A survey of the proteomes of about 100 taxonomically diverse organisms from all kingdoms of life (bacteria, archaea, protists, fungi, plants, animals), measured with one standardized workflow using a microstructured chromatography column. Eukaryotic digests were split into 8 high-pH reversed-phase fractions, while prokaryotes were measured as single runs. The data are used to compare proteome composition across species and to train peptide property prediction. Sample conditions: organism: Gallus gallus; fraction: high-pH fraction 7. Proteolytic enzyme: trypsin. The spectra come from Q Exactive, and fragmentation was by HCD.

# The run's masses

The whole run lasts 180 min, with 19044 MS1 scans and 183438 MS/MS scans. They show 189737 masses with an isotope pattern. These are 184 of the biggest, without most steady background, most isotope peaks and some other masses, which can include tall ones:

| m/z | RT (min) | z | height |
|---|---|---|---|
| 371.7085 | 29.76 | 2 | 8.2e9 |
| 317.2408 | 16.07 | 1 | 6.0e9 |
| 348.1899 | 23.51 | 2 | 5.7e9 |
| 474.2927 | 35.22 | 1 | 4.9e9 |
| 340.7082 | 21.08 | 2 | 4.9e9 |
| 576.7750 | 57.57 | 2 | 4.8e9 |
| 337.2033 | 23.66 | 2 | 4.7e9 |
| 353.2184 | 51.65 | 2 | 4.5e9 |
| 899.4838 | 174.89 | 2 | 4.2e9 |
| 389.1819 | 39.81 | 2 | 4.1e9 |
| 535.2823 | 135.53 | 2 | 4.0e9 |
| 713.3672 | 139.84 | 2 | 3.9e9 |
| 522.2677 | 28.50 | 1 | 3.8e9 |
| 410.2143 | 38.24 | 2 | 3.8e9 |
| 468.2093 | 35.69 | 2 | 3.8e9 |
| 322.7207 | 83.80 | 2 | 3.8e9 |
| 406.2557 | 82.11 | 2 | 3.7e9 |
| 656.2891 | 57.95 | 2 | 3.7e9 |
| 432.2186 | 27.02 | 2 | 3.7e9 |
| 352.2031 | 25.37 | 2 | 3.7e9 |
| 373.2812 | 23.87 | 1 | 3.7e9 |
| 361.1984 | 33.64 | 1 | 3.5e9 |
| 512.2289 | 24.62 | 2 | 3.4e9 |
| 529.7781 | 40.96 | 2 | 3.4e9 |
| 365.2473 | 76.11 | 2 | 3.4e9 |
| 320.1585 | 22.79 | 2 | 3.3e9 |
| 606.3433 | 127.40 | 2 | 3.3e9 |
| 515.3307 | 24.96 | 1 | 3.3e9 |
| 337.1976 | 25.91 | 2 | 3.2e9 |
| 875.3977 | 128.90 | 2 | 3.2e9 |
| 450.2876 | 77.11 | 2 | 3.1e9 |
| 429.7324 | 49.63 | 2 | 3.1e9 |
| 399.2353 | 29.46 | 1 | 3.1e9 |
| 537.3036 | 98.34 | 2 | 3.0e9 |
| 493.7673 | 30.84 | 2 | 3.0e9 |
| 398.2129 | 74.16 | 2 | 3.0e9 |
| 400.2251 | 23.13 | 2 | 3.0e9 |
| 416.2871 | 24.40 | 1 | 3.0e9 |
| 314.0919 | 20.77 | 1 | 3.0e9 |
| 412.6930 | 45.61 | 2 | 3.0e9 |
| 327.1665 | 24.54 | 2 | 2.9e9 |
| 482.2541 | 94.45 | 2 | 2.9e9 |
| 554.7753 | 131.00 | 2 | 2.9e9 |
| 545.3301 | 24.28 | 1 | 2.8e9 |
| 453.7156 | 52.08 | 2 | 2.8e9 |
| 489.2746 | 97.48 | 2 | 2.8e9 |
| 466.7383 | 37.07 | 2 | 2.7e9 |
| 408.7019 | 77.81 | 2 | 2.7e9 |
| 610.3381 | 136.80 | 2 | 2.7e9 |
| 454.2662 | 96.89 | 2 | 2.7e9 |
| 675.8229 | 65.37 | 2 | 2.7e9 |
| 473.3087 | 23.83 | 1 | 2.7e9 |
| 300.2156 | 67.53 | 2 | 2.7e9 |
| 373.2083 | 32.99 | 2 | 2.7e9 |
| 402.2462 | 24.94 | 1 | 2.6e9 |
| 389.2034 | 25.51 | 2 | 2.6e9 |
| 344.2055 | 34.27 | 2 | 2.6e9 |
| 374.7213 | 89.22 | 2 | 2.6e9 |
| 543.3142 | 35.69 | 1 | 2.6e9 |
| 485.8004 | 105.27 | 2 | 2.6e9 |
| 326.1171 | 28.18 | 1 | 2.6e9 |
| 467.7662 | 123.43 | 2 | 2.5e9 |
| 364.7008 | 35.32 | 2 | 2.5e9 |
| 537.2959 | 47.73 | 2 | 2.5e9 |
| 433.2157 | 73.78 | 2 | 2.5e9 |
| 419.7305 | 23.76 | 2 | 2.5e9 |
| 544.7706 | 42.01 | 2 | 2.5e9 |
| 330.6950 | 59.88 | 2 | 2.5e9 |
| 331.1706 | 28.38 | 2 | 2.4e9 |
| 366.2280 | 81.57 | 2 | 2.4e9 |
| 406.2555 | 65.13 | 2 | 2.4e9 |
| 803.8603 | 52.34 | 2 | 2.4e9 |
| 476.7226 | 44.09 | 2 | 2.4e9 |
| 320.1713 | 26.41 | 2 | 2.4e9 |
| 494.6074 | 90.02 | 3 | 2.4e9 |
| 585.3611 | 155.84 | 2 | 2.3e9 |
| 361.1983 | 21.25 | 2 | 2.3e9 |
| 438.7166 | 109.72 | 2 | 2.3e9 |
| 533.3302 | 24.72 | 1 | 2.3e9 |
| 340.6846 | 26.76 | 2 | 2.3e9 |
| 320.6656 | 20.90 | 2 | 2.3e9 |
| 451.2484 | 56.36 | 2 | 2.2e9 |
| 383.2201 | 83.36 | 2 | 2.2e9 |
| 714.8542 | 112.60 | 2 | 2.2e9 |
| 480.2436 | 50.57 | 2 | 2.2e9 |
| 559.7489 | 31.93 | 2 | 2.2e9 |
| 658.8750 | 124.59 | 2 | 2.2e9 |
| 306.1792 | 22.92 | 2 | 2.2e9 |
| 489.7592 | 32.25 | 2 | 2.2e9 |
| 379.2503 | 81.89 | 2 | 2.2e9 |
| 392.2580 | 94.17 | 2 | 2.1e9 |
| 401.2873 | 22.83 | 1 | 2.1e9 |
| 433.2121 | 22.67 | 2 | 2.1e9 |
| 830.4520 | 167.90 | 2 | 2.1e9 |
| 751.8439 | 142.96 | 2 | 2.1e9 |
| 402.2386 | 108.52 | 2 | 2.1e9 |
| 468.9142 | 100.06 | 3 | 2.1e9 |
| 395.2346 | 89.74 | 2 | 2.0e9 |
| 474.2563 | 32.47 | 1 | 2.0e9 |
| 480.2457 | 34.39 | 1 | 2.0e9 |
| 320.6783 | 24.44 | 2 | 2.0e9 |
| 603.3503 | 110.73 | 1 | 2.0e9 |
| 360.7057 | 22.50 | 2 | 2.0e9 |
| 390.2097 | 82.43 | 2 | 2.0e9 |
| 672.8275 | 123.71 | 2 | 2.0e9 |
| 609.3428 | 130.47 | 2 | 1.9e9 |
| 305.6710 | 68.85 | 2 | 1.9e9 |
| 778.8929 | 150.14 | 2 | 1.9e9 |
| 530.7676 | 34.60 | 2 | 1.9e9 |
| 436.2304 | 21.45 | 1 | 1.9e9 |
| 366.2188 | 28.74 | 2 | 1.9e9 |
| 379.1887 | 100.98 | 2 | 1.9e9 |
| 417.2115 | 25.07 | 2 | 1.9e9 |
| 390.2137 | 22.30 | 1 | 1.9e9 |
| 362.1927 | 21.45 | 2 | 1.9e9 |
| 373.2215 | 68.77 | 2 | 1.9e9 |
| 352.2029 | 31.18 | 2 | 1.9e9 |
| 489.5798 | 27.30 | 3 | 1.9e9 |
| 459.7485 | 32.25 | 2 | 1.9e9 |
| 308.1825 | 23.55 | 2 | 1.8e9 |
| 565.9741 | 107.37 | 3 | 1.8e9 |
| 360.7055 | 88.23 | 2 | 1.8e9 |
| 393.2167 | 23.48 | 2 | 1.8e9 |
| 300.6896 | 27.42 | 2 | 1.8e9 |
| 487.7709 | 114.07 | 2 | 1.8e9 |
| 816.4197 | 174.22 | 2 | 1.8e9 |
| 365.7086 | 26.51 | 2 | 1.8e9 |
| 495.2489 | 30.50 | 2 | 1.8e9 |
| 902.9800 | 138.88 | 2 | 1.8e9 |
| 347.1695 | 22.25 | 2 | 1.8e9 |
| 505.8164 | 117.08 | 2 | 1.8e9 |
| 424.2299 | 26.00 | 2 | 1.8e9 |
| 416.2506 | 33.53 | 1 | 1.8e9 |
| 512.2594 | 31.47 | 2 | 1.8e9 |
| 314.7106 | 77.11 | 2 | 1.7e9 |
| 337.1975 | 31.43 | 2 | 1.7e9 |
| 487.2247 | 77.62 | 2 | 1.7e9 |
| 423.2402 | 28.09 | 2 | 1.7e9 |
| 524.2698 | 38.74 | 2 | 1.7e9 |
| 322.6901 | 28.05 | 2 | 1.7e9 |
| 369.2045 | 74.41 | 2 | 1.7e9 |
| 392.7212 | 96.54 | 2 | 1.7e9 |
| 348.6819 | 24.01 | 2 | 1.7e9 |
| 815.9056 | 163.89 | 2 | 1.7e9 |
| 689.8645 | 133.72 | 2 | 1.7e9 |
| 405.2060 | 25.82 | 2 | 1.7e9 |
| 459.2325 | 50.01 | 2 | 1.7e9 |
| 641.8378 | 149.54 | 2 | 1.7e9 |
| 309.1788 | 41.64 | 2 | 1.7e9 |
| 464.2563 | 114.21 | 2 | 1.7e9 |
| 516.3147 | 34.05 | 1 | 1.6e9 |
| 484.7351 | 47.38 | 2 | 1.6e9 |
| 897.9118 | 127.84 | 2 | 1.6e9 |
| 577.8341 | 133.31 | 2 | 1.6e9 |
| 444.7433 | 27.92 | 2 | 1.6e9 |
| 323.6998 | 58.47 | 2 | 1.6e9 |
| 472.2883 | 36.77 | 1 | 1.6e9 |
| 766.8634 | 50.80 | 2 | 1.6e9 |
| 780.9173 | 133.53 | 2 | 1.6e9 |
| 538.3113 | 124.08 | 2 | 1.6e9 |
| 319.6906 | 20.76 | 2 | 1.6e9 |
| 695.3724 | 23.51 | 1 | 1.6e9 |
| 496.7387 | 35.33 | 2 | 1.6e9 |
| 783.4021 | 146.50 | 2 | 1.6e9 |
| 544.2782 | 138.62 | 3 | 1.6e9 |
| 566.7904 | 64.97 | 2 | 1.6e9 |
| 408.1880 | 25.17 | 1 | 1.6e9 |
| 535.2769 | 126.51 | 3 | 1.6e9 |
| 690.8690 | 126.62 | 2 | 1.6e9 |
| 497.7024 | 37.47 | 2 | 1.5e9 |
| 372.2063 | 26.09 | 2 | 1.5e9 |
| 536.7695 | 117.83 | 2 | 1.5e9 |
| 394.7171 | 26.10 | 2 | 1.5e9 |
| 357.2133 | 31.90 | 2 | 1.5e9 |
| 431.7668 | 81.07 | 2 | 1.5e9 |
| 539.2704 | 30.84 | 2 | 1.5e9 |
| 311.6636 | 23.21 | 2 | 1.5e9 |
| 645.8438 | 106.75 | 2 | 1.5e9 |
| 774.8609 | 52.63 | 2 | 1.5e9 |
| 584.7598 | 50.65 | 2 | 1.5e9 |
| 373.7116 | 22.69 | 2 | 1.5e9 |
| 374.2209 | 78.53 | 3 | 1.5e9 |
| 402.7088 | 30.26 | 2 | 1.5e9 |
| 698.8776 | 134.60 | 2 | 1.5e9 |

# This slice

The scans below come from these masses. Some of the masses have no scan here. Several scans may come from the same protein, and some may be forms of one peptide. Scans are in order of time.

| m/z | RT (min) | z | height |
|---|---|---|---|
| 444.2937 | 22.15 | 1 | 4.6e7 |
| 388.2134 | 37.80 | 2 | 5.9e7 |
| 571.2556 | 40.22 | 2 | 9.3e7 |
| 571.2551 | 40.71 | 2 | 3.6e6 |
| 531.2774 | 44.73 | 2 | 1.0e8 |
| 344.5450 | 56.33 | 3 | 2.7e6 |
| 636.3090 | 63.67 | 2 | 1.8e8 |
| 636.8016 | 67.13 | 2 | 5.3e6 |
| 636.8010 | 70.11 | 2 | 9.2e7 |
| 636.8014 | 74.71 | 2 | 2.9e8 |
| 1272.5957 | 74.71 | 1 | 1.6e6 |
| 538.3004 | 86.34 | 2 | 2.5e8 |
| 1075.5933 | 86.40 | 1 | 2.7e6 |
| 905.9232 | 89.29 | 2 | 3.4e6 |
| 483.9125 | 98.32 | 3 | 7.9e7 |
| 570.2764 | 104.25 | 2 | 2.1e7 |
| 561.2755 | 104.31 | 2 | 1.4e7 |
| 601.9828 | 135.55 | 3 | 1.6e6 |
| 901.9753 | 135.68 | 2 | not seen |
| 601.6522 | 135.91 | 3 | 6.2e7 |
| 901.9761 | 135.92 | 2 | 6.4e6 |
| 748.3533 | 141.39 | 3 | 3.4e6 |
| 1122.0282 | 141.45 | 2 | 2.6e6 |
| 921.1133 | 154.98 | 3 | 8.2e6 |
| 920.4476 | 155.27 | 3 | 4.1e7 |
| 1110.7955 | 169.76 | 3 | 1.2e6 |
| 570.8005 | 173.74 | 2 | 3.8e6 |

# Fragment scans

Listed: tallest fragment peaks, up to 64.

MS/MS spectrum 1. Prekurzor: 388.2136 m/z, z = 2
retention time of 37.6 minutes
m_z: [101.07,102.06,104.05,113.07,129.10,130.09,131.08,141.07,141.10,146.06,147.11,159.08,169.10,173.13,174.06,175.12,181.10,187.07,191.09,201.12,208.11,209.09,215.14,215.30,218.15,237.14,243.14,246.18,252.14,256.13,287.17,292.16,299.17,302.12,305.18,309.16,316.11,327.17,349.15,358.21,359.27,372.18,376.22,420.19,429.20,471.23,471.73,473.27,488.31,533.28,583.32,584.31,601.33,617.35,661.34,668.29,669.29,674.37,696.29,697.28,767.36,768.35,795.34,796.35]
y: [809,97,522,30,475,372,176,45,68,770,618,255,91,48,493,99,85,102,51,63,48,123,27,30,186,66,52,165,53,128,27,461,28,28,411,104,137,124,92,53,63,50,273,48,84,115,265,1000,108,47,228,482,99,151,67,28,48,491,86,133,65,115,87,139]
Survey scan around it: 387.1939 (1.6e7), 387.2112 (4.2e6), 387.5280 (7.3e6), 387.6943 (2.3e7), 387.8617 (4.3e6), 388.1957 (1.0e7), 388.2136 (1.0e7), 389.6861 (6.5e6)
Fragment annotation: 147.11 -> y1, 246.18 -> y2, 359.27 -> y3, 488.31 -> y4, 617.35 -> y5, 674.37 -> y6, 159.08 -> b2, 129.10 -> y1-H2O, 130.09 -> y1-NH3, 141.07 -> b2-H2O, 131.08 -> a2, 316.11 -> GEE internal, 372.18 -> EEL internal, 429.20 -> GEEL internal, 102.06 -> immonium E
Leading candidate: TGEELVK 0.50; or TGELEVK 0.25; or TGEVELK 0.20
The evidence is split between these peptides.

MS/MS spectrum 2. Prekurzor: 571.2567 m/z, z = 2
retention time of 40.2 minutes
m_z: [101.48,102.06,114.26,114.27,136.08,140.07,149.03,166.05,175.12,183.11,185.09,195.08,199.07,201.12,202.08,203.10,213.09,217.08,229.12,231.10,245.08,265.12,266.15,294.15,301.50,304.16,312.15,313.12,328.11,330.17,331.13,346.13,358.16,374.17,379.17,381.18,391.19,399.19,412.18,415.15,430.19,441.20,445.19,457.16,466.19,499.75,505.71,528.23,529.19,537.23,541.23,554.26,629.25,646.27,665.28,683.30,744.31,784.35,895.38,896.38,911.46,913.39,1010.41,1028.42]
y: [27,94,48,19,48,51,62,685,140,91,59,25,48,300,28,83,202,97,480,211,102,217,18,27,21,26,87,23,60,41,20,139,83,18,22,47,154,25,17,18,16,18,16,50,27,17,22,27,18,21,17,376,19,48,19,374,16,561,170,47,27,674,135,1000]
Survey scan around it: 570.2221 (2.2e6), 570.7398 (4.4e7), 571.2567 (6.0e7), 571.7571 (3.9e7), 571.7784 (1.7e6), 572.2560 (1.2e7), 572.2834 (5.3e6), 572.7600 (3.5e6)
Fragment annotation: 175.12 -> y1, 304.16 -> y2, 391.19 -> y3, 554.26 -> y4, 683.30 -> y5, 784.35 -> y6, 913.39 -> y7, 1028.42 -> y8, 229.12 -> b2, 358.16 -> b3, 374.17 -> y3-NH3, 537.23 -> y4-NH3, 665.28 -> y5-H2O, 895.38 -> y7-H2O, 1010.41 -> y8-H2O, 505.71 -> y8-H2O++, 441.20 -> b4-H2O, 201.12 -> a2, 330.17 -> a3, 199.07 -> SE-H2O internal, 203.10 -> ET-CO internal, 213.09 -> ET-H2O internal, 217.08 -> SE internal, 231.10 -> ET internal, 245.08 -> DE internal, 328.11 -> DET-H2O internal, 346.13 -> DET internal, 102.06 -> immonium E, 136.08 -> immonium Y
Leading candidate: IDETEYSER 0.99

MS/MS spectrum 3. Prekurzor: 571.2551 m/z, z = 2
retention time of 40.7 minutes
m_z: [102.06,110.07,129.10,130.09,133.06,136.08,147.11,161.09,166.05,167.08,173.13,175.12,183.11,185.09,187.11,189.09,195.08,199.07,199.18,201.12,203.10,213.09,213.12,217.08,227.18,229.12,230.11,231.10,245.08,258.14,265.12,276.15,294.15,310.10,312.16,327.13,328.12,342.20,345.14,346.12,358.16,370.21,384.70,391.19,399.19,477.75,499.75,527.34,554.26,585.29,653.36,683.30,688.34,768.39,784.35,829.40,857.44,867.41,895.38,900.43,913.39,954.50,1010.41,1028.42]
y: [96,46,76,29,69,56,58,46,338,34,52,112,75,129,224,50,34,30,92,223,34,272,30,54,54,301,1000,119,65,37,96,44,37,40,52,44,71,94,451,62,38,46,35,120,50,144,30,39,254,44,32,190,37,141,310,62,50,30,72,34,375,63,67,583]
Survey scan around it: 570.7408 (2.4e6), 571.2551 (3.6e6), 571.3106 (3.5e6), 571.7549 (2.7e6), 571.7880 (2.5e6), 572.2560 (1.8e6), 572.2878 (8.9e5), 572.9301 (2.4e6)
Same precursor as scan 2. Shared peaks include scan 2's b3, y1, y3, y4, y5, y6, y7 and y8.
Fragment annotation: 175.12 -> y1, 391.19 -> y3, 554.26 -> y4, 683.30 -> y5, 784.35 -> y6, 913.39 -> y7, 1028.42 -> y8, 229.12 -> b2, 358.16 -> b3, 895.38 -> y7-H2O, 1010.41 -> y8-H2O, 201.12 -> a2, 328.12 -> DET-H2O internal, 346.12 -> DET internal, 102.06 -> immonium E, 136.08 -> immonium Y
Leading candidate: IDETEYSER 0.99

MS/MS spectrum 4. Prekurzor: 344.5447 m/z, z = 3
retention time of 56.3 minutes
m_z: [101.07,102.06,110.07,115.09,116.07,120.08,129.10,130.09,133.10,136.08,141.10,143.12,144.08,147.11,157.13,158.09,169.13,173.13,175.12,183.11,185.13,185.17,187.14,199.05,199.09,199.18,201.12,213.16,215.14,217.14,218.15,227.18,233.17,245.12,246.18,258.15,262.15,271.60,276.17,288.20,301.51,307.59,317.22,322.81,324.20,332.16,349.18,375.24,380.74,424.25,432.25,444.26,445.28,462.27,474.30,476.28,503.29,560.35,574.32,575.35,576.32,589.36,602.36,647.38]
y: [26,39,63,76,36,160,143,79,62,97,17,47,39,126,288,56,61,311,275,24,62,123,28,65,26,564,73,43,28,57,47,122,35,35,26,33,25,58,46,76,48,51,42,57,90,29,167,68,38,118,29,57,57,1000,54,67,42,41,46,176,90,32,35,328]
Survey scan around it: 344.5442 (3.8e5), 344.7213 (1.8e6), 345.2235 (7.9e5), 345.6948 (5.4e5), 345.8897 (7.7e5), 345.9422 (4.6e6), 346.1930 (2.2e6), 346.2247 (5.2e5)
Fragment annotation: 175.12 -> y1, 276.17 -> y2, 375.24 -> y3, 560.35 -> y4, 647.38 -> y5, 324.20 -> y5++, 380.74 -> y6++, 424.25 -> y7++, 185.13 -> b2, 158.09 -> y1-NH3, 157.13 -> a2
Leading candidate: ALSISK(+57.02)VTR 0.75

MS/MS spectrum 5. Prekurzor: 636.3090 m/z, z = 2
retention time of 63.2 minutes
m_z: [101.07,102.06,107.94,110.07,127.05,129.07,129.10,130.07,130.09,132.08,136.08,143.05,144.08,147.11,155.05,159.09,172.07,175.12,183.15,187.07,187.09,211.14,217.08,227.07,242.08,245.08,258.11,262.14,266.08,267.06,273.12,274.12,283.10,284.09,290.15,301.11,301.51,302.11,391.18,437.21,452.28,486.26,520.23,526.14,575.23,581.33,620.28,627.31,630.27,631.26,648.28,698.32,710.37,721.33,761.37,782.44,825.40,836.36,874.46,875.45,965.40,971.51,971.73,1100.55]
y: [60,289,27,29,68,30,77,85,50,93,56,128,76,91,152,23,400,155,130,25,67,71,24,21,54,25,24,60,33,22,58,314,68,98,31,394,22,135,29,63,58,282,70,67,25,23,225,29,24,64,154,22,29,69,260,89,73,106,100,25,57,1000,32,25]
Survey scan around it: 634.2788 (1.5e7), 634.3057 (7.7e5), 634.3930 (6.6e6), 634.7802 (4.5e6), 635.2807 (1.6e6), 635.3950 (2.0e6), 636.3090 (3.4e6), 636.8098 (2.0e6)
Fragment annotation: 147.11 -> y1, 262.14 -> y2, 391.18 -> y3, 520.23 -> y4, 648.28 -> y5, 761.37 -> y6, 874.46 -> y7, 971.51 -> y8, 486.26 -> y8++, 1100.55 -> y9, 172.07 -> b2, 301.11 -> b3, 129.10 -> y1-H2O, 130.09 -> y1-NH3, 630.27 -> y5-H2O, 631.26 -> y5-NH3, 155.05 -> b2-NH3, 283.10 -> b3-H2O, 284.09 -> b3-NH3, 144.08 -> a2, 273.12 -> a3, 627.31 -> prec-H2O++, 183.15 -> PL-CO internal, 187.07 -> GE internal, 211.14 -> PL internal, 217.08 -> ED-CO internal, 227.07 -> ED-H2O internal, 245.08 -> ED internal, 258.11 -> QE internal, 581.33 -> PLLQE internal, 710.37 -> PLLQEE internal, 101.07 -> immonium Q, 102.06 -> immonium E
Leading candidate: NGEPLLQEEDK 0.99

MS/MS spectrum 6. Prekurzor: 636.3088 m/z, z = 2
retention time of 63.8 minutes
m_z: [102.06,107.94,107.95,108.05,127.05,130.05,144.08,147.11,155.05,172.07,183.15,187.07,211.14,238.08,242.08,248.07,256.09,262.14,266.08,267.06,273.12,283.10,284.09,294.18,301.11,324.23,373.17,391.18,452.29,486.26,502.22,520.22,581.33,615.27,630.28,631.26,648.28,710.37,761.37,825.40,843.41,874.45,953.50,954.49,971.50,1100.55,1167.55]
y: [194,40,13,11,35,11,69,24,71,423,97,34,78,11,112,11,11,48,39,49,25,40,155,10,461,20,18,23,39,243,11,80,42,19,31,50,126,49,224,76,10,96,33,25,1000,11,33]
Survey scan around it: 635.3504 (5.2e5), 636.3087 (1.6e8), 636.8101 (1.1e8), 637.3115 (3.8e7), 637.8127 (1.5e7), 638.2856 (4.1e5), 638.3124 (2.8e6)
Same precursor as scan 5. Recurring here: that scan's y3, y4, y5, y6, y7, y8, y8++ and y9.
Fragment annotation: 147.11 -> y1, 262.14 -> y2, 391.18 -> y3, 520.22 -> y4, 648.28 -> y5, 761.37 -> y6, 874.45 -> y7, 971.50 -> y8, 486.26 -> y8++, 1100.55 -> y9, 172.07 -> b2, 301.11 -> b3, 373.17 -> y3-H2O, 502.22 -> y4-H2O, 630.28 -> y5-H2O, 631.26 -> y5-NH3, 953.50 -> y8-H2O, 954.49 -> y8-NH3, 155.05 -> b2-NH3, 283.10 -> b3-H2O, 284.09 -> b3-NH3, 144.08 -> a2, 273.12 -> a3, 183.15 -> PL-CO internal, 187.07 -> GE internal, 211.14 -> PL internal, 324.23 -> PLL internal, 452.29 -> PLLQ internal, 581.33 -> PLLQE internal, 710.37 -> PLLQEE internal, 102.06 -> immonium E
Leading candidate: NGEPLLQEEDK 0.99

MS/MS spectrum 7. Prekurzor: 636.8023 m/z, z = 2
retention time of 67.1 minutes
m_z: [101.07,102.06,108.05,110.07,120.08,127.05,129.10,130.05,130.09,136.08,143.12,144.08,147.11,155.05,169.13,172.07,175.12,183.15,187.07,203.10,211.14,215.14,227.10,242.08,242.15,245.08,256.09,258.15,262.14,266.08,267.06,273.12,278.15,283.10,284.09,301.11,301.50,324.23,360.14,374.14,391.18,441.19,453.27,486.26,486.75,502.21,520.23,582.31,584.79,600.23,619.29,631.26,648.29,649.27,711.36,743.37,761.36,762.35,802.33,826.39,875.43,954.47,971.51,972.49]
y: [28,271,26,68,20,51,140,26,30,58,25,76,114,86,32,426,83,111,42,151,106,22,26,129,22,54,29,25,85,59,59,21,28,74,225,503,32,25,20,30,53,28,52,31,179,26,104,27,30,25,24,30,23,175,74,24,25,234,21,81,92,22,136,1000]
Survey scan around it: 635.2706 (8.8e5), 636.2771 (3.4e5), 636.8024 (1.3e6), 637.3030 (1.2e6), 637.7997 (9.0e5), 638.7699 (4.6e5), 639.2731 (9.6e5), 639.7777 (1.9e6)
Against scan 5, the neutral mass is about 0.99 Da heavier. Shared peaks include that scan's b2, b3, y1, y2, y3 and y4. Shifted by that mass, divided by the ion's charge: that scan's y5 to 649.27, y6 to 762.35, y7 to 875.43, y8 to 972.49, y8++ to 486.75.
Fragment annotation: 147.11 -> y1, 262.14 -> y2, 391.18 -> y3, 520.23 -> y4, 649.27 -> y5, 762.35 -> y6, 875.43 -> y7, 972.49 -> y8, 486.75 -> y8++, 172.07 -> b2, 301.11 -> b3, 129.10 -> y1-H2O, 130.09 -> y1-NH3, 502.21 -> y4-H2O, 631.26 -> y5-H2O, 954.47 -> y8-H2O, 155.05 -> b2-NH3, 283.10 -> b3-H2O, 284.09 -> b3-NH3, 144.08 -> a2, 273.12 -> a3, 183.15 -> PL-CO internal, 187.07 -> GE internal, 211.14 -> PL internal, 227.10 -> EP internal, 245.08 -> ED internal, 324.23 -> PLL internal, 453.27 -> EPLL internal, 582.31 -> PLLQ(+0.98)E internal, 102.06 -> immonium E
Leading candidate: NGEPLLQ(+0.98)EEDK 0.99

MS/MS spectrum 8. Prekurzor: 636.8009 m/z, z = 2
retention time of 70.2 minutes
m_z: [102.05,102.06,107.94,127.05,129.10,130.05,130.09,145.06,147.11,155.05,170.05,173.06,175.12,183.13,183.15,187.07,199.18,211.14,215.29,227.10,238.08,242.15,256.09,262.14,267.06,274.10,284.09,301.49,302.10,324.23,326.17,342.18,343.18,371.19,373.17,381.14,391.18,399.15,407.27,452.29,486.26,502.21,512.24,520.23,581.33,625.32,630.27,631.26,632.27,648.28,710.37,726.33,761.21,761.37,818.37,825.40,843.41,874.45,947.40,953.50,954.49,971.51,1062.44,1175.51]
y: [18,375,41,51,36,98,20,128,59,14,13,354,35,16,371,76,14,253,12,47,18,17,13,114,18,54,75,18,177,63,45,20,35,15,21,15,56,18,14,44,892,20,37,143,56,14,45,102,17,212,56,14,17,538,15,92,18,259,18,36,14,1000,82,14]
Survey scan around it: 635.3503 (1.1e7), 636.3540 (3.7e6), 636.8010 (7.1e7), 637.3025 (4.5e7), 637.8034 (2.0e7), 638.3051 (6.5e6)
The same precursor as scan 7, but 3 min later. A modification may sit on another residue here, which would move the fragments between the two sites. The peaks in common include scan 7's y1, y2, y3 and y4.
Fragment annotation: 147.11 -> y1, 262.14 -> y2, 391.18 -> y3, 520.23 -> y4, 648.28 -> y5, 761.37 -> y6, 874.45 -> y7, 971.51 -> y8, 486.26 -> y8++, 173.06 -> b2, 302.10 -> b3, 399.15 -> b4, 512.24 -> b5, 625.32 -> b6, 129.10 -> y1-H2O, 130.09 -> y1-NH3, 373.17 -> y3-H2O, 502.21 -> y4-H2O, 630.27 -> y5-H2O, 631.26 -> y5-NH3, 953.50 -> y8-H2O, 155.05 -> b2-H2O, 284.09 -> b3-H2O, 381.14 -> b4-H2O, 145.06 -> a2, 274.10 -> a3, 183.15 -> PL-CO internal, 187.07 -> GE internal, 211.14 -> PL internal, 227.10 -> EP internal, 242.15 -> LQ internal, 324.23 -> PLL internal, 371.19 -> LQE internal, 452.29 -> PLLQ internal, 581.33 -> PLLQE internal, 710.37 -> PLLQEE internal, 102.06 -> immonium E
Leading candidate: N(+0.98)GEPLLQEEDK 0.99

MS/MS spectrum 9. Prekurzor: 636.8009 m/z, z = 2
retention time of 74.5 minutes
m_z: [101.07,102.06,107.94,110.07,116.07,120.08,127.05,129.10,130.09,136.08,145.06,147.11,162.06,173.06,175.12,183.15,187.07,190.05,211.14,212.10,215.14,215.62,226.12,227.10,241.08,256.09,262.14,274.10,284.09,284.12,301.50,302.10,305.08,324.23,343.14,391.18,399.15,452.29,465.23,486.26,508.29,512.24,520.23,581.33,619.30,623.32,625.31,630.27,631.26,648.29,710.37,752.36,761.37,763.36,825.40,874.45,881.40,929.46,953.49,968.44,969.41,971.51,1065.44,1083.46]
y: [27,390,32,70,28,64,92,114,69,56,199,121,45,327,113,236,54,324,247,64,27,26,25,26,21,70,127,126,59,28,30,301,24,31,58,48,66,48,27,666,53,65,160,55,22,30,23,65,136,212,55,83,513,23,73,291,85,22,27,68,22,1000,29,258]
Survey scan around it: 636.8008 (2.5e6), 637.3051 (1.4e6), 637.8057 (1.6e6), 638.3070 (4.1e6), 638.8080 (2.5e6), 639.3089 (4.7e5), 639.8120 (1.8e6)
Same precursor as scan 8, but 4 min later. The peaks in common include that scan's y2, y3, y4, y5, y6, y7, y8 and y8++.
Fragment annotation: 147.11 -> y1, 262.14 -> y2, 391.18 -> y3, 520.23 -> y4, 648.29 -> y5, 761.37 -> y6, 874.45 -> y7, 971.51 -> y8, 486.26 -> y8++, 173.06 -> b2, 302.10 -> b3, 399.15 -> b4, 512.24 -> b5, 625.31 -> b6, 129.10 -> y1-H2O, 130.09 -> y1-NH3, 630.27 -> y5-H2O, 631.26 -> y5-NH3, 953.49 -> y8-H2O, 284.09 -> b3-H2O, 145.06 -> a2, 274.10 -> a3, 183.15 -> PL-CO internal, 187.07 -> GE internal, 211.14 -> PL internal, 227.10 -> EP internal, 284.12 -> GEP internal, 324.23 -> PLL internal, 452.29 -> PLLQ internal, 581.33 -> PLLQE internal, 710.37 -> PLLQEE internal, 101.07 -> immonium Q, 102.06 -> immonium E
Leading candidate: N(+0.98)GEPLLQEEDK 0.99

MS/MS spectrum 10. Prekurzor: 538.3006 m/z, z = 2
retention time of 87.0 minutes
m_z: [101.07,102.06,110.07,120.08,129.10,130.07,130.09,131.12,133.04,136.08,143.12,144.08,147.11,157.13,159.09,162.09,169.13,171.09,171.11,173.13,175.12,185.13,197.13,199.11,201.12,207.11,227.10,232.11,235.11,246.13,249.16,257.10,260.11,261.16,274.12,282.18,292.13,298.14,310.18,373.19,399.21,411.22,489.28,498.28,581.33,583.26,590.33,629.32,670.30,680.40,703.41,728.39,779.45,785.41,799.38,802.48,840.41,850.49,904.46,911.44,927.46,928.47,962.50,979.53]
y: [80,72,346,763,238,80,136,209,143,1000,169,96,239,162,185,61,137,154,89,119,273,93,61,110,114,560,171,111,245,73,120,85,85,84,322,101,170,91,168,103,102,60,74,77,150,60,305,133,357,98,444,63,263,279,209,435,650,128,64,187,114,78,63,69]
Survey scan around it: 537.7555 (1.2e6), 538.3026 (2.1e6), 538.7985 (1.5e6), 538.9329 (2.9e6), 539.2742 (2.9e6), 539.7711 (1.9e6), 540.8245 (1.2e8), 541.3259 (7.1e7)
Fragment annotation: 175.12 -> y1, 590.33 -> y6, 703.41 -> y7, 802.48 -> y8, 274.12 -> b2, 373.19 -> b3, 246.13 -> a2, 133.04 -> immonium C(cam)
Leading candidate: LC(+57.02)VITASGVR 0.95

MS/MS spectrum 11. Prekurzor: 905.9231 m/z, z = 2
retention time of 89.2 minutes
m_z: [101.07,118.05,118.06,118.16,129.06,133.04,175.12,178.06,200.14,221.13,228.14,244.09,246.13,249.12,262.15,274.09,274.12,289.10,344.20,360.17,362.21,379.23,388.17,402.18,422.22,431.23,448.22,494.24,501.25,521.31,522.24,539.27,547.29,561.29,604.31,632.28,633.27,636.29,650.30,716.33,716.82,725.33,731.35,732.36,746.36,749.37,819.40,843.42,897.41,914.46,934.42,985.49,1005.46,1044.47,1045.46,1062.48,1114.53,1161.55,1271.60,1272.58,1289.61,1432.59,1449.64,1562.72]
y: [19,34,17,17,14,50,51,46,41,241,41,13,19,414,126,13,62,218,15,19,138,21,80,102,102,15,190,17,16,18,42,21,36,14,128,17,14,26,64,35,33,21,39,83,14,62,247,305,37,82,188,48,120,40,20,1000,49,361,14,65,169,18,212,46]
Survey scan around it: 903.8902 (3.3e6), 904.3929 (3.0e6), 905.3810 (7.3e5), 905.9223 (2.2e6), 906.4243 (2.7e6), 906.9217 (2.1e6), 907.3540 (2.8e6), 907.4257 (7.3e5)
Fragment annotation: 175.12 -> y1, 262.15 -> y2, 448.22 -> y4, 547.29 -> y5, 604.31 -> y6, 732.36 -> y7, 819.40 -> y8, 934.42 -> y9, 1005.46 -> y10, 1062.48 -> y11, 1161.55 -> y12, 1289.61 -> y13, 1449.64 -> y14, 725.33 -> y14++, 1562.72 -> y15, 249.12 -> b2, 362.21 -> b3, 522.24 -> b4, 650.30 -> b5, 749.37 -> b6, 1044.47 -> y11-H2O, 1045.46 -> y11-NH3, 1271.60 -> y13-H2O, 1272.58 -> y13-NH3, 344.20 -> b3-H2O, 632.28 -> b5-H2O, 633.27 -> b5-NH3, 731.35 -> b6-H2O, 221.13 -> a2, 494.24 -> a4, 897.41 -> prec-NH3++, 200.14 -> QV-CO internal, 228.14 -> QV internal, 244.09 -> GAD internal, 246.13 -> IC(+57.02)-CO internal, 274.12 -> IC(+57.02) internal, 289.10 -> C(+57.02)Q internal, 388.17 -> C(+57.02)QV internal, 402.18 -> IC(+57.02)Q internal, 501.25 -> IC(+57.02)QV internal, 101.07 -> immonium Q, 133.04 -> immonium C(cam)
Leading candidate: TFIC(+57.02)QVGADSQGVGESR 0.99

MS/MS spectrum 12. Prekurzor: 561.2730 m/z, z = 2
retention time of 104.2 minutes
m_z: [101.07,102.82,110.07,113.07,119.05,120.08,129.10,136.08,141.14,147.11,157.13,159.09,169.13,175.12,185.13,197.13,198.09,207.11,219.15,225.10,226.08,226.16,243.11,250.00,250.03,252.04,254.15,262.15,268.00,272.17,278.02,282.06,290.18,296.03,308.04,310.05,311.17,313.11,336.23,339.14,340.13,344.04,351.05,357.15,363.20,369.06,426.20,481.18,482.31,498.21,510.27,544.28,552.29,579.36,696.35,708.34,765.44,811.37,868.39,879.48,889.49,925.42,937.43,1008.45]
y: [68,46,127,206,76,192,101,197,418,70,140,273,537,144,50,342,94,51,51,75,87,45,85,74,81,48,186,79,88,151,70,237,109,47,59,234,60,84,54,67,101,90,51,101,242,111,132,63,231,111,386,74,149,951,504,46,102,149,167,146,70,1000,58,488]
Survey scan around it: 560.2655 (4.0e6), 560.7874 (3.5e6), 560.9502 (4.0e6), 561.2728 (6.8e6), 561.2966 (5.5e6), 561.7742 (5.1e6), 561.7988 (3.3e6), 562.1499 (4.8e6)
Fragment annotation: 175.12 -> y1, 262.15 -> y2, 363.20 -> y3, 510.27 -> y4, 696.35 -> y5, 811.37 -> y6, 868.39 -> y7, 1008.45 -> y9, 185.13 -> b2, 254.15 -> b3, 311.17 -> b4, 426.20 -> b5, 157.13 -> a2, 226.16 -> a3, 198.09 -> AS(-18.01)G internal, 313.11 -> AS(-18.01)GD internal, 120.08 -> immonium F, 159.09 -> immonium W
Leading candidate: LAS(-18.01)GDWFTSR 0.90

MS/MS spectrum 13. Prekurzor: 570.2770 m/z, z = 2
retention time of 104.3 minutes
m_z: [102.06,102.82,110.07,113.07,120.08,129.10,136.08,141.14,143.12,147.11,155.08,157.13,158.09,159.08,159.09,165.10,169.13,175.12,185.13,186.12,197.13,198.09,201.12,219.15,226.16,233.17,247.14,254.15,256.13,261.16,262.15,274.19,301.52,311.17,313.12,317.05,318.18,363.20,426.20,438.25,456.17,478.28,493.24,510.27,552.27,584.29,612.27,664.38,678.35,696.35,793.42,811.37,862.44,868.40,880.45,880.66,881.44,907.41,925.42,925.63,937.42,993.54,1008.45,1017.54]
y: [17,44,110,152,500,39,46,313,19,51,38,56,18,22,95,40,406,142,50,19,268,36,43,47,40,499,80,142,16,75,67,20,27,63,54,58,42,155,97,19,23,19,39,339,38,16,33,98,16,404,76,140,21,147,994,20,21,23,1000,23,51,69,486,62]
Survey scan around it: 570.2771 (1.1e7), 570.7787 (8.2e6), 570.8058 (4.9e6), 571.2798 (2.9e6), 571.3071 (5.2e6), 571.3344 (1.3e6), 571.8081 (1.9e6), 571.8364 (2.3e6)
Against scan 12, the neutral mass is about 18.01 Da heavier. Recurring here: that scan's b2, y1, y2, y3, y4, y5, y6 and y7.
Fragment annotation: 175.12 -> y1, 262.15 -> y2, 363.20 -> y3, 510.27 -> y4, 696.35 -> y5, 811.37 -> y6, 868.40 -> y7, 185.13 -> b2, 158.09 -> y1-NH3, 493.24 -> y4-NH3, 937.42 -> y8-H2O, 1008.45 -> y9-H2O, 254.15 -> b3-H2O, 311.17 -> b4-H2O, 426.20 -> b5-H2O, 612.27 -> b6-H2O, 157.13 -> a2, 120.08 -> immonium F, 159.09 -> immonium W
Leading candidate: LASGDWFTSR 0.99

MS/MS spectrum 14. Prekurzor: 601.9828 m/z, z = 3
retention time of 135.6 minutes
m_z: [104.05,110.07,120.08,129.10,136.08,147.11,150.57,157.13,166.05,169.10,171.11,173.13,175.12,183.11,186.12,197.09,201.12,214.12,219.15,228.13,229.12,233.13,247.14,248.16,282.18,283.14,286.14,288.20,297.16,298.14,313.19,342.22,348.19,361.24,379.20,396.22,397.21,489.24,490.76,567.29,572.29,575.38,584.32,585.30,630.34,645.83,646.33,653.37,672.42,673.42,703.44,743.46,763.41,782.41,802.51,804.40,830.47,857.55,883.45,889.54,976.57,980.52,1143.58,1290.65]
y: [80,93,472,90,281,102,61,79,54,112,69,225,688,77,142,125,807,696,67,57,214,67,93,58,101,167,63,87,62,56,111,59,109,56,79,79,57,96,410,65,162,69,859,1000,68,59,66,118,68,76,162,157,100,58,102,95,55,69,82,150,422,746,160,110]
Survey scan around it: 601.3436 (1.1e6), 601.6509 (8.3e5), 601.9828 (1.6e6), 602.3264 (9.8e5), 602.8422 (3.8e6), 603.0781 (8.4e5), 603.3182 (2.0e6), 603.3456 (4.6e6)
Fragment annotation: 175.12 -> y1, 288.20 -> y2, 653.37 -> y5, 782.41 -> y6, 980.52 -> y8, 490.76 -> y8++, 1143.58 -> y9, 572.29 -> y9++, 1290.65 -> y10, 645.83 -> y10++, 214.12 -> b2, 313.19 -> b3, 197.09 -> b2-NH3, 396.22 -> b4-H2O, 397.21 -> b4-NH3, 186.12 -> a2, 173.13 -> VT-CO internal, 183.11 -> VT-H2O internal, 201.12 -> VT internal, 219.15 -> VF-CO internal, 229.12 -> VE internal, 247.14 -> VF internal, 348.19 -> TVF internal, 110.07 -> immonium H, 120.08 -> immonium F, 136.08 -> immonium Y, 646.33 -> y10++ isotope
Leading candidate: VNVTVFYPTEHVELR isolated at M+1 0.90

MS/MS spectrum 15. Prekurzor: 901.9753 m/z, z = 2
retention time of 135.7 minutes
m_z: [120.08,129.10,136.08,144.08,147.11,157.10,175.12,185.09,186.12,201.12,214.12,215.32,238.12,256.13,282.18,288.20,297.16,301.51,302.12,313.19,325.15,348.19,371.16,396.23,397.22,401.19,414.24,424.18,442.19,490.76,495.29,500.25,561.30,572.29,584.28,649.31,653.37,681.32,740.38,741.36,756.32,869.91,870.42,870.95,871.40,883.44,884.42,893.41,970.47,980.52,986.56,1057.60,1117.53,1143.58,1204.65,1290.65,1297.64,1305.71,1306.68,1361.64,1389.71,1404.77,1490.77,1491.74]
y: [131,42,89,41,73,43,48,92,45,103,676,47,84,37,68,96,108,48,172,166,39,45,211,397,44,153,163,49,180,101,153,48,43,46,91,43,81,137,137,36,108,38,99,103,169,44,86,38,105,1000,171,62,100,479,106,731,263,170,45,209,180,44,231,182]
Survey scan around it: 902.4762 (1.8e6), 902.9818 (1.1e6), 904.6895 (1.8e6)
Fragment annotation: 175.12 -> y1, 288.20 -> y2, 653.37 -> y5, 980.52 -> y8, 490.76 -> y8++, 1143.58 -> y9, 572.29 -> y9++, 1290.65 -> y10, 1389.71 -> y11, 1490.77 -> y12, 214.12 -> b2, 313.19 -> b3, 396.23 -> b4-H2O, 495.29 -> b5-H2O, 186.12 -> a2, 201.12 -> VT internal, 348.19 -> TVF internal, 120.08 -> immonium F, 136.08 -> immonium Y
Leading candidate: VNVTVFYPTEHVELR 0.99

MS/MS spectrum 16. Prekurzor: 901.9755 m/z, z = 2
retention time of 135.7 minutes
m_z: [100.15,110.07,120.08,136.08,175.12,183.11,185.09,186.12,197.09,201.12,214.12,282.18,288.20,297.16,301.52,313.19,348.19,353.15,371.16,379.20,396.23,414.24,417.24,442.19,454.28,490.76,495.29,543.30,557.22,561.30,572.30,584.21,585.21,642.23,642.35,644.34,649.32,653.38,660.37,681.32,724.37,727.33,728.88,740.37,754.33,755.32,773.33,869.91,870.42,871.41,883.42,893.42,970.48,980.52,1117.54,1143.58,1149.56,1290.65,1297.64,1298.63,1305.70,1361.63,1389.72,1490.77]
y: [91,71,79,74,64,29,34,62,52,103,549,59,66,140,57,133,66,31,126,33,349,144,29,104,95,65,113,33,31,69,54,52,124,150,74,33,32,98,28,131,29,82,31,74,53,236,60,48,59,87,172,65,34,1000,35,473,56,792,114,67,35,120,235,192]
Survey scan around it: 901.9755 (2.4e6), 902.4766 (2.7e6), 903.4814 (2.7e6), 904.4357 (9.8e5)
The same precursor as scan 15 and at about the same time. Recurring here: scan 15's y2, y8, y8++, y9, y9++, y10, y11 and y12.
Fragment annotation: 175.12 -> y1, 288.20 -> y2, 417.24 -> y3, 980.52 -> y8, 490.76 -> y8++, 1143.58 -> y9, 572.30 -> y9++, 1290.65 -> y10, 1389.72 -> y11, 1490.77 -> y12, 214.12 -> b2, 313.19 -> b3, 414.24 -> b4, 660.37 -> b6, 197.09 -> b2-NH3, 396.23 -> b4-H2O, 495.29 -> b5-H2O, 186.12 -> a2, 183.11 -> VT-H2O internal, 201.12 -> VT internal, 348.19 -> TVF internal, 110.07 -> immonium H, 120.08 -> immonium F, 136.08 -> immonium Y
Leading candidate: VNVTVFYPTEHVELR 0.99

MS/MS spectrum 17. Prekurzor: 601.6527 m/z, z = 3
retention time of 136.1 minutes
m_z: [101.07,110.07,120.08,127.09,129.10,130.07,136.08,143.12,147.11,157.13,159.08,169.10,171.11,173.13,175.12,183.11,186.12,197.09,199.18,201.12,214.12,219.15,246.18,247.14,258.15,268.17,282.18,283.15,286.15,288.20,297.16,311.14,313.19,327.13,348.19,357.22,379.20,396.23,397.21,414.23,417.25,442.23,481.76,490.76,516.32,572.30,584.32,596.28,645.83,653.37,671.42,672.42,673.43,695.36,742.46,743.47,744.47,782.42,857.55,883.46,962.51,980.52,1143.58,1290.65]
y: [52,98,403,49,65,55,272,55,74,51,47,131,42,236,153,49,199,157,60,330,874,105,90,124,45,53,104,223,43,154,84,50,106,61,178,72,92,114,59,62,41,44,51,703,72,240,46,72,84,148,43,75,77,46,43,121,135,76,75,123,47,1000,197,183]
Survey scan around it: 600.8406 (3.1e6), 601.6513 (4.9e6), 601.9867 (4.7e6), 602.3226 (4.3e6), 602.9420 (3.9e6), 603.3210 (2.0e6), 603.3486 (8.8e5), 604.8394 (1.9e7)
Same neutral mass as scan 16, in a different charge state and at about the same time. The peaks in common include scan 16's y1, y2, y3, y8, y8++, y9, y9++ and y10.
Fragment annotation: 175.12 -> y1, 288.20 -> y2, 417.25 -> y3, 516.32 -> y4, 653.37 -> y5, 782.42 -> y6, 883.46 -> y7, 442.23 -> y7++, 980.52 -> y8, 490.76 -> y8++, 1143.58 -> y9, 572.30 -> y9++, 1290.65 -> y10, 645.83 -> y10++, 695.36 -> y11++, 214.12 -> b2, 313.19 -> b3, 414.23 -> b4, 962.51 -> y8-H2O, 481.76 -> y8-H2O++, 197.09 -> b2-NH3, 396.23 -> b4-H2O, 397.21 -> b4-NH3, 186.12 -> a2, 173.13 -> VT-CO internal, 183.11 -> VT-H2O internal, 201.12 -> VT internal, 219.15 -> VF-CO internal, 247.14 -> VF internal, 283.15 -> FY-CO internal, 311.14 -> FY internal, 348.19 -> TVF internal, 110.07 -> immonium H, 120.08 -> immonium F, 136.08 -> immonium Y
Leading candidate: VNVTVFYPTEHVELR 0.99

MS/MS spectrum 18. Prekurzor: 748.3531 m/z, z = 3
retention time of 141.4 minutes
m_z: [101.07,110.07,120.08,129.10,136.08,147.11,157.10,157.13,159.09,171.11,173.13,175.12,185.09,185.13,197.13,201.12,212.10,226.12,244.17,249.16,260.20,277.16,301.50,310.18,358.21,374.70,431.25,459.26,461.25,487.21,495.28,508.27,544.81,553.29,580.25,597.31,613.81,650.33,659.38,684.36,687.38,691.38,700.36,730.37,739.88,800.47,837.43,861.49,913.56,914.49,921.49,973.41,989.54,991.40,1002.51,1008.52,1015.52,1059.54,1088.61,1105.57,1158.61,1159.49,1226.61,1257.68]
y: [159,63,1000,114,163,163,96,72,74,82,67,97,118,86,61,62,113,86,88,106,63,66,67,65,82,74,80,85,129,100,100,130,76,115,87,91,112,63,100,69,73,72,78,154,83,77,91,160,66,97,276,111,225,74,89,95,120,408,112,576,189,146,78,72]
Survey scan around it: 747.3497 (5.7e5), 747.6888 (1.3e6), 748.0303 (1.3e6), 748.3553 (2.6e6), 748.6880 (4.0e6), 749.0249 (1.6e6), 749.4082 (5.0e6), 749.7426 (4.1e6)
Fragment annotation: 147.11 -> y1, 310.18 -> y2, 921.49 -> y7, 461.25 -> y7++, 1008.52 -> y8, 1105.57 -> y9, 553.29 -> y9++, 185.13 -> b2, 129.10 -> y1-H2O, 973.41 -> b9-H2O, 157.13 -> a2, 101.07 -> immonium Q, 120.08 -> immonium F, 136.08 -> immonium Y, 159.09 -> immonium W
Leading candidate: IAQC(+57.02)TSENSFPSPNITWYK 0.90

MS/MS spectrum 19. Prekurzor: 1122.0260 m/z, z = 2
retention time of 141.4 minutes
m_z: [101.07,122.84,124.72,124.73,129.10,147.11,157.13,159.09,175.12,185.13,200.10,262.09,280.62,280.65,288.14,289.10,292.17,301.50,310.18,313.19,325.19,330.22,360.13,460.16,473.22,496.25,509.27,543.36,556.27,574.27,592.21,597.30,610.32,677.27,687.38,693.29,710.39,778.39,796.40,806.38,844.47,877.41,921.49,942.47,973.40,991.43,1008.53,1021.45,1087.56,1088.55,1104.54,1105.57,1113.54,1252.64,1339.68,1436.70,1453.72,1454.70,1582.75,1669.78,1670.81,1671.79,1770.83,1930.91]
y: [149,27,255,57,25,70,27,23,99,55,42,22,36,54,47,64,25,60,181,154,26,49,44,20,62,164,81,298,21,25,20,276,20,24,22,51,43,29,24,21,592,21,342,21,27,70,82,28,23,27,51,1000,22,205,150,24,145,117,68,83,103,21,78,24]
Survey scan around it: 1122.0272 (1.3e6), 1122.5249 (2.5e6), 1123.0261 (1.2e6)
Same neutral mass as scan 18, in a different charge state and at about the same time. Recurring here: scan 18's b2, y1, y2, y7, y8 and y9.
Fragment annotation: 147.11 -> y1, 310.18 -> y2, 496.25 -> y3, 597.30 -> y4, 710.39 -> y5, 921.49 -> y7, 1008.53 -> y8, 1105.57 -> y9, 1252.64 -> y10, 1339.68 -> y11, 1453.72 -> y12, 1582.75 -> y13, 1669.78 -> y14, 1770.83 -> y15, 185.13 -> b2, 313.19 -> b3, 473.22 -> b4, 574.27 -> b5, 991.43 -> b9, 129.10 -> y1-H2O, 292.17 -> y2-H2O, 1087.56 -> y9-H2O, 1088.55 -> y9-NH3, 1436.70 -> y12-NH3, 877.41 -> y15-NH3++, 1021.45 -> y17-NH3++, 556.27 -> b5-H2O, 973.40 -> b9-H2O, 157.13 -> a2, 200.10 -> AQ internal, 262.09 -> C(+57.02)T internal, 288.14 -> TW internal, 289.10 -> QC(+57.02) internal, 325.19 -> PNI internal, 360.13 -> AQC(+57.02) internal, 509.27 -> PSPNI internal, 610.32 -> PSPNIT internal, 101.07 -> immonium Q, 159.09 -> immonium W
Leading candidate: IAQC(+57.02)TSENSFPSPNITWYK 0.99

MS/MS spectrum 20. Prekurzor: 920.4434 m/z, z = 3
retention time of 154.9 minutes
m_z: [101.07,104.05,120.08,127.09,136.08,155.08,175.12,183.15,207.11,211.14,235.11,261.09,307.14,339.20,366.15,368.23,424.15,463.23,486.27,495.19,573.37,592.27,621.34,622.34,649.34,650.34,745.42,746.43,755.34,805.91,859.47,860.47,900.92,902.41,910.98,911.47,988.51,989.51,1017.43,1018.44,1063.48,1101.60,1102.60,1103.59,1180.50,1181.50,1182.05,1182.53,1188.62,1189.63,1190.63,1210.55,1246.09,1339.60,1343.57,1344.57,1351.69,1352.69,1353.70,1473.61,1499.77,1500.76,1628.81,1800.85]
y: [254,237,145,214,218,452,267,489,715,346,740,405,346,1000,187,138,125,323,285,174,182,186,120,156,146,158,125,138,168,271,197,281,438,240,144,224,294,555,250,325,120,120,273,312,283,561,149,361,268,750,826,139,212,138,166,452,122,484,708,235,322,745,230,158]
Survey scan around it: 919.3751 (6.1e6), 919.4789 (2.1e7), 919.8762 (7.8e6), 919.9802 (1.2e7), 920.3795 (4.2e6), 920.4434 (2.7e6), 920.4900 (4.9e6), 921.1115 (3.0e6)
Fragment annotation: 175.12 -> y1, 1063.48 -> y10, 1210.55 -> y11, 1339.60 -> y12, 1800.85 -> y17, 900.92 -> y17++, 1182.05 -> y22++, 1246.09 -> y24++, 155.08 -> b2, 127.09 -> a2, 101.07 -> immonium Q, 120.08 -> immonium F, 136.08 -> immonium Y
Leading candidate: GPIGAGTYQLPGGHLEFGESLAEC(+57.02)AAR isolated at M+1 0.90

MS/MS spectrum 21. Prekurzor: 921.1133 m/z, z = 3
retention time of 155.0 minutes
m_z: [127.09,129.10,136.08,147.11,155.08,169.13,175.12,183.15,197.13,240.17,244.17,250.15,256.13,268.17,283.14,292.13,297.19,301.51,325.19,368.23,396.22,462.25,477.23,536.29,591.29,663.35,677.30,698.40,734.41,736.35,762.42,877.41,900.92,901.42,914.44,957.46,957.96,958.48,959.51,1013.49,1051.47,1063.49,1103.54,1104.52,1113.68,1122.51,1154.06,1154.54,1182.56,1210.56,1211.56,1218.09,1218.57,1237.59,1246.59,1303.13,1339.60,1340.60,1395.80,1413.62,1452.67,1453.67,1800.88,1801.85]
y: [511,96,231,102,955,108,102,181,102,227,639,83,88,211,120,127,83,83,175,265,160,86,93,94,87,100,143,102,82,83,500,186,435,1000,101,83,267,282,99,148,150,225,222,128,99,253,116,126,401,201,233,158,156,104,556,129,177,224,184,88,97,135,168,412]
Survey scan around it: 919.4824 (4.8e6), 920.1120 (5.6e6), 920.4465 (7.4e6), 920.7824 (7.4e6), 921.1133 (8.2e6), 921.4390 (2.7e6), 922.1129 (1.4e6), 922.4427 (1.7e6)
Fragment annotation: 175.12 -> y1, 477.23 -> y4, 677.30 -> y6, 877.41 -> y8, 1063.49 -> y10, 1210.56 -> y11, 1339.60 -> y12, 1452.67 -> y13, 900.92 -> y17++, 957.46 -> y18++, 1103.54 -> y20++, 1154.06 -> y21++, 1182.56 -> y22++, 1218.09 -> y23++, 1246.59 -> y24++, 1303.13 -> y25++, 155.08 -> b2, 268.17 -> b3, 325.19 -> b4, 396.22 -> b5, 1013.49 -> y19-NH3++, 1237.59 -> y24-H2O++, 250.15 -> b3-H2O, 536.29 -> b7-H2O, 127.09 -> a2, 240.17 -> a3, 297.19 -> a4, 368.23 -> a5, 914.44 -> prec-H2O+++, 591.29 -> PGGHLE internal, 136.08 -> immonium Y, 901.42 -> y17++ isotope, 957.96 -> y18++ isotope, 1211.56 -> y11 isotope, 1340.60 -> y12 isotope, 1453.67 -> y13 isotope
Leading candidate: GPIGAGTYQ(+0.98)LPGGHLEFGESLAEC(+57.02)AAR isolated at M+2 0.90

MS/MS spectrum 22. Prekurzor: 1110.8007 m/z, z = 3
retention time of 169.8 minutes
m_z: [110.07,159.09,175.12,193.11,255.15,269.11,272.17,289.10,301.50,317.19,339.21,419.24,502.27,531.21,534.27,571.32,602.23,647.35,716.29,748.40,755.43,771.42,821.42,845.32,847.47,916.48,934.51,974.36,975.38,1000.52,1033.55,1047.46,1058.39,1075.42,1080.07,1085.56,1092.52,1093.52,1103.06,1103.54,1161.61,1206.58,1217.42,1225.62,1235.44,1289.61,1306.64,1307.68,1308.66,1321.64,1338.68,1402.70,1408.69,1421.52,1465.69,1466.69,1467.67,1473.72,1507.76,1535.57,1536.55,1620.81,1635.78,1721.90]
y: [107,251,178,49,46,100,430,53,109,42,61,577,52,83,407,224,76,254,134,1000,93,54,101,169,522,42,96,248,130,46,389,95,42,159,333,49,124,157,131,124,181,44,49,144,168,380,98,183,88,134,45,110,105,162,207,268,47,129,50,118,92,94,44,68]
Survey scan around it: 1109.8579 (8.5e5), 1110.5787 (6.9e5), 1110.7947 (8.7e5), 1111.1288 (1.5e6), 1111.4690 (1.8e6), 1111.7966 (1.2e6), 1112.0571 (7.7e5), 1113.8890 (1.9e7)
Fragment annotation: 175.12 -> y1, 272.17 -> y2, 419.24 -> y3, 534.27 -> y4, 647.35 -> y5, 748.40 -> y6, 847.47 -> y7, 1033.55 -> y8, 1161.61 -> y9, 1321.64 -> y10, 1408.69 -> y11, 1465.69 -> y12, 269.11 -> b2, 531.21 -> b4, 602.23 -> b5, 716.29 -> b6, 845.32 -> b7, 974.36 -> b8, 1075.42 -> b9, 1235.44 -> b10, 1421.52 -> b11, 1535.57 -> b12, 255.15 -> y2-NH3, 1058.39 -> b9-NH3, 289.10 -> C(+57.02)Q internal, 110.07 -> immonium H, 159.09 -> immonium W, 1466.69 -> y12 isotope
Leading candidate: HMFDANEETC(+57.02)WNSDQGSC(+57.02)QWVTLDFPR 0.90

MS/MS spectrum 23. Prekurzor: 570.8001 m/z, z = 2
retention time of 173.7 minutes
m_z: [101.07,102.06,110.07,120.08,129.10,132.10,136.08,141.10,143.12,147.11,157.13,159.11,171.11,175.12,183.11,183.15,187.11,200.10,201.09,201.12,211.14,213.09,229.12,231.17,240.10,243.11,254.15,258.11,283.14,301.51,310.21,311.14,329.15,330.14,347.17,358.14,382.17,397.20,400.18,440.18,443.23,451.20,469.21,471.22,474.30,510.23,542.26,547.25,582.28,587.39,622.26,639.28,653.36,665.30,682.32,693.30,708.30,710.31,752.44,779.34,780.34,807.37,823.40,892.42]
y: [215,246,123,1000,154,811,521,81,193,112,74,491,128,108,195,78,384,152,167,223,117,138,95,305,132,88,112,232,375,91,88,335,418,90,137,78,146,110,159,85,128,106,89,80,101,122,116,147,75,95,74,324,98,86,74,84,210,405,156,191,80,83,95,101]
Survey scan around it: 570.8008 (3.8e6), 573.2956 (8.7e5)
Fragment annotation: 132.10 -> y1, 231.17 -> y2, 311.14 -> b2, 382.17 -> b3, 510.23 -> b4, 639.28 -> b5, 710.31 -> b6, 823.40 -> b7, 622.26 -> b5-NH3, 693.30 -> b6-NH3, 892.42 -> b8-H2O, 283.14 -> a2, 682.32 -> a6, 329.15 -> AQE internal, 347.17 -> FAQ internal, 400.18 -> AQEA internal, 101.07 -> immonium Q, 102.06 -> immonium E, 120.08 -> immonium F, 136.08 -> immonium Y
Leading candidate: YFAQEAISVL 0.99

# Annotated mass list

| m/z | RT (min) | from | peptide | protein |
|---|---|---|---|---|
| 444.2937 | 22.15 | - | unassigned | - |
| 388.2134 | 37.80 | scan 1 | TGEELVK (uncertain) | NR2C2AP, if the peptide is right |
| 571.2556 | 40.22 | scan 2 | IDETEYSER | Cell surface glycoprotein MUC18 (A0A1D5PL70) |
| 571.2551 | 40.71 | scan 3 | IDETEYSER | Cell surface glycoprotein MUC18 (A0A1D5PL70) |
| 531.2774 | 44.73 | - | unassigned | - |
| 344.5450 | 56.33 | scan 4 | ALSISK(+57.02)VTR (uncertain) | Cell surface glycoprotein MUC18 (A0A1D5PL70), if the peptide is right |
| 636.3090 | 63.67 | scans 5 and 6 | NGEPLLQEEDK | Cell surface glycoprotein MUC18 (A0A1D5PL70) |
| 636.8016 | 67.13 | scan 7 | NGEPLLQ(+0.98)EEDK | Cell surface glycoprotein MUC18 (A0A1D5PL70) |
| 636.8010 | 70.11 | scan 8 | N(+0.98)GEPLLQEEDK | Cell surface glycoprotein MUC18 (A0A1D5PL70) |
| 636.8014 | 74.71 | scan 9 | N(+0.98)GEPLLQEEDK | Cell surface glycoprotein MUC18 (A0A1D5PL70) |
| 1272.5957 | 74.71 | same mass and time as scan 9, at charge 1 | N(+0.98)GEPLLQEEDK | Cell surface glycoprotein MUC18 (A0A1D5PL70) |
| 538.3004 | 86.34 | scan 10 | LC(+57.02)VITASGVR | Cell surface glycoprotein MUC18 (A0A1D5PL70) |
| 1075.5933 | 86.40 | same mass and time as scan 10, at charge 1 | LC(+57.02)VITASGVR | Cell surface glycoprotein MUC18 (A0A1D5PL70) |
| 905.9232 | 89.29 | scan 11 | TFIC(+57.02)QVGADSQGVGESR | Cell surface glycoprotein MUC18 (A0A1D5PL70) |
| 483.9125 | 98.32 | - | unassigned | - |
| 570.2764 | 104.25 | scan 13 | LASGDWFTSR | PPP2R1B |
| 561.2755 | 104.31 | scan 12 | LAS(-18.01)GDWFTSR | PPP2R1B |
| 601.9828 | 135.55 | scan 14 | VNVTVFYPTEHVELR isolated at M+1 | Cell surface glycoprotein MUC18 (A0A1D5PL70) |
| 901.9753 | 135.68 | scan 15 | VNVTVFYPTEHVELR | Cell surface glycoprotein MUC18 (A0A1D5PL70) |
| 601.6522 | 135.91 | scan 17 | VNVTVFYPTEHVELR | Cell surface glycoprotein MUC18 (A0A1D5PL70) |
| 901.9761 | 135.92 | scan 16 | VNVTVFYPTEHVELR | Cell surface glycoprotein MUC18 (A0A1D5PL70) |
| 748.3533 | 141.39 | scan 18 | IAQC(+57.02)TSENSFPSPNITWYK | Cell surface glycoprotein MUC18 (A0A1D5PL70) |
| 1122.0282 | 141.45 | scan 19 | IAQC(+57.02)TSENSFPSPNITWYK | Cell surface glycoprotein MUC18 (A0A1D5PL70) |
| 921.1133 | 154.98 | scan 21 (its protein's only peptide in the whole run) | GPIGAGTYQ(+0.98)LPGGHLEFGESLAEC(+57.02)AAR isolated at M+2 | NUDT15 (rests on one peptide) |
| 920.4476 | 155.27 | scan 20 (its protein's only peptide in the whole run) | GPIGAGTYQLPGGHLEFGESLAEC(+57.02)AAR isolated at M+1 | NUDT15 (rests on one peptide) |
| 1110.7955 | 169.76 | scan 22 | HMFDANEETC(+57.02)WNSDQGSC(+57.02)QWVTLDFPR | NR2C2AP |
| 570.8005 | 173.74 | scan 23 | YFAQEAISVL | PPP2R1B |

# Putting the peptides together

- Scans 2, 3, 5, 6, 7, 8, 9, 10, 11, 14, 15, 16, 17, 18 and 19: 6 peptides of Cell surface glycoprotein MUC18 (A0A1D5PL70). These scans cover residues 85-103, 125-141, 172-201 and 255-269 of its 626 residues. Scan 4 may belong here too.
- Scans 12, 13 and 23: 2 peptides of Serine/threonine-protein phosphatase 2A 65 kDa regulatory subunit A beta isoform (PPP2R1B, P54613, Sus scrofa). These scans cover residues 148-157 and 590-599 of its 602 residues.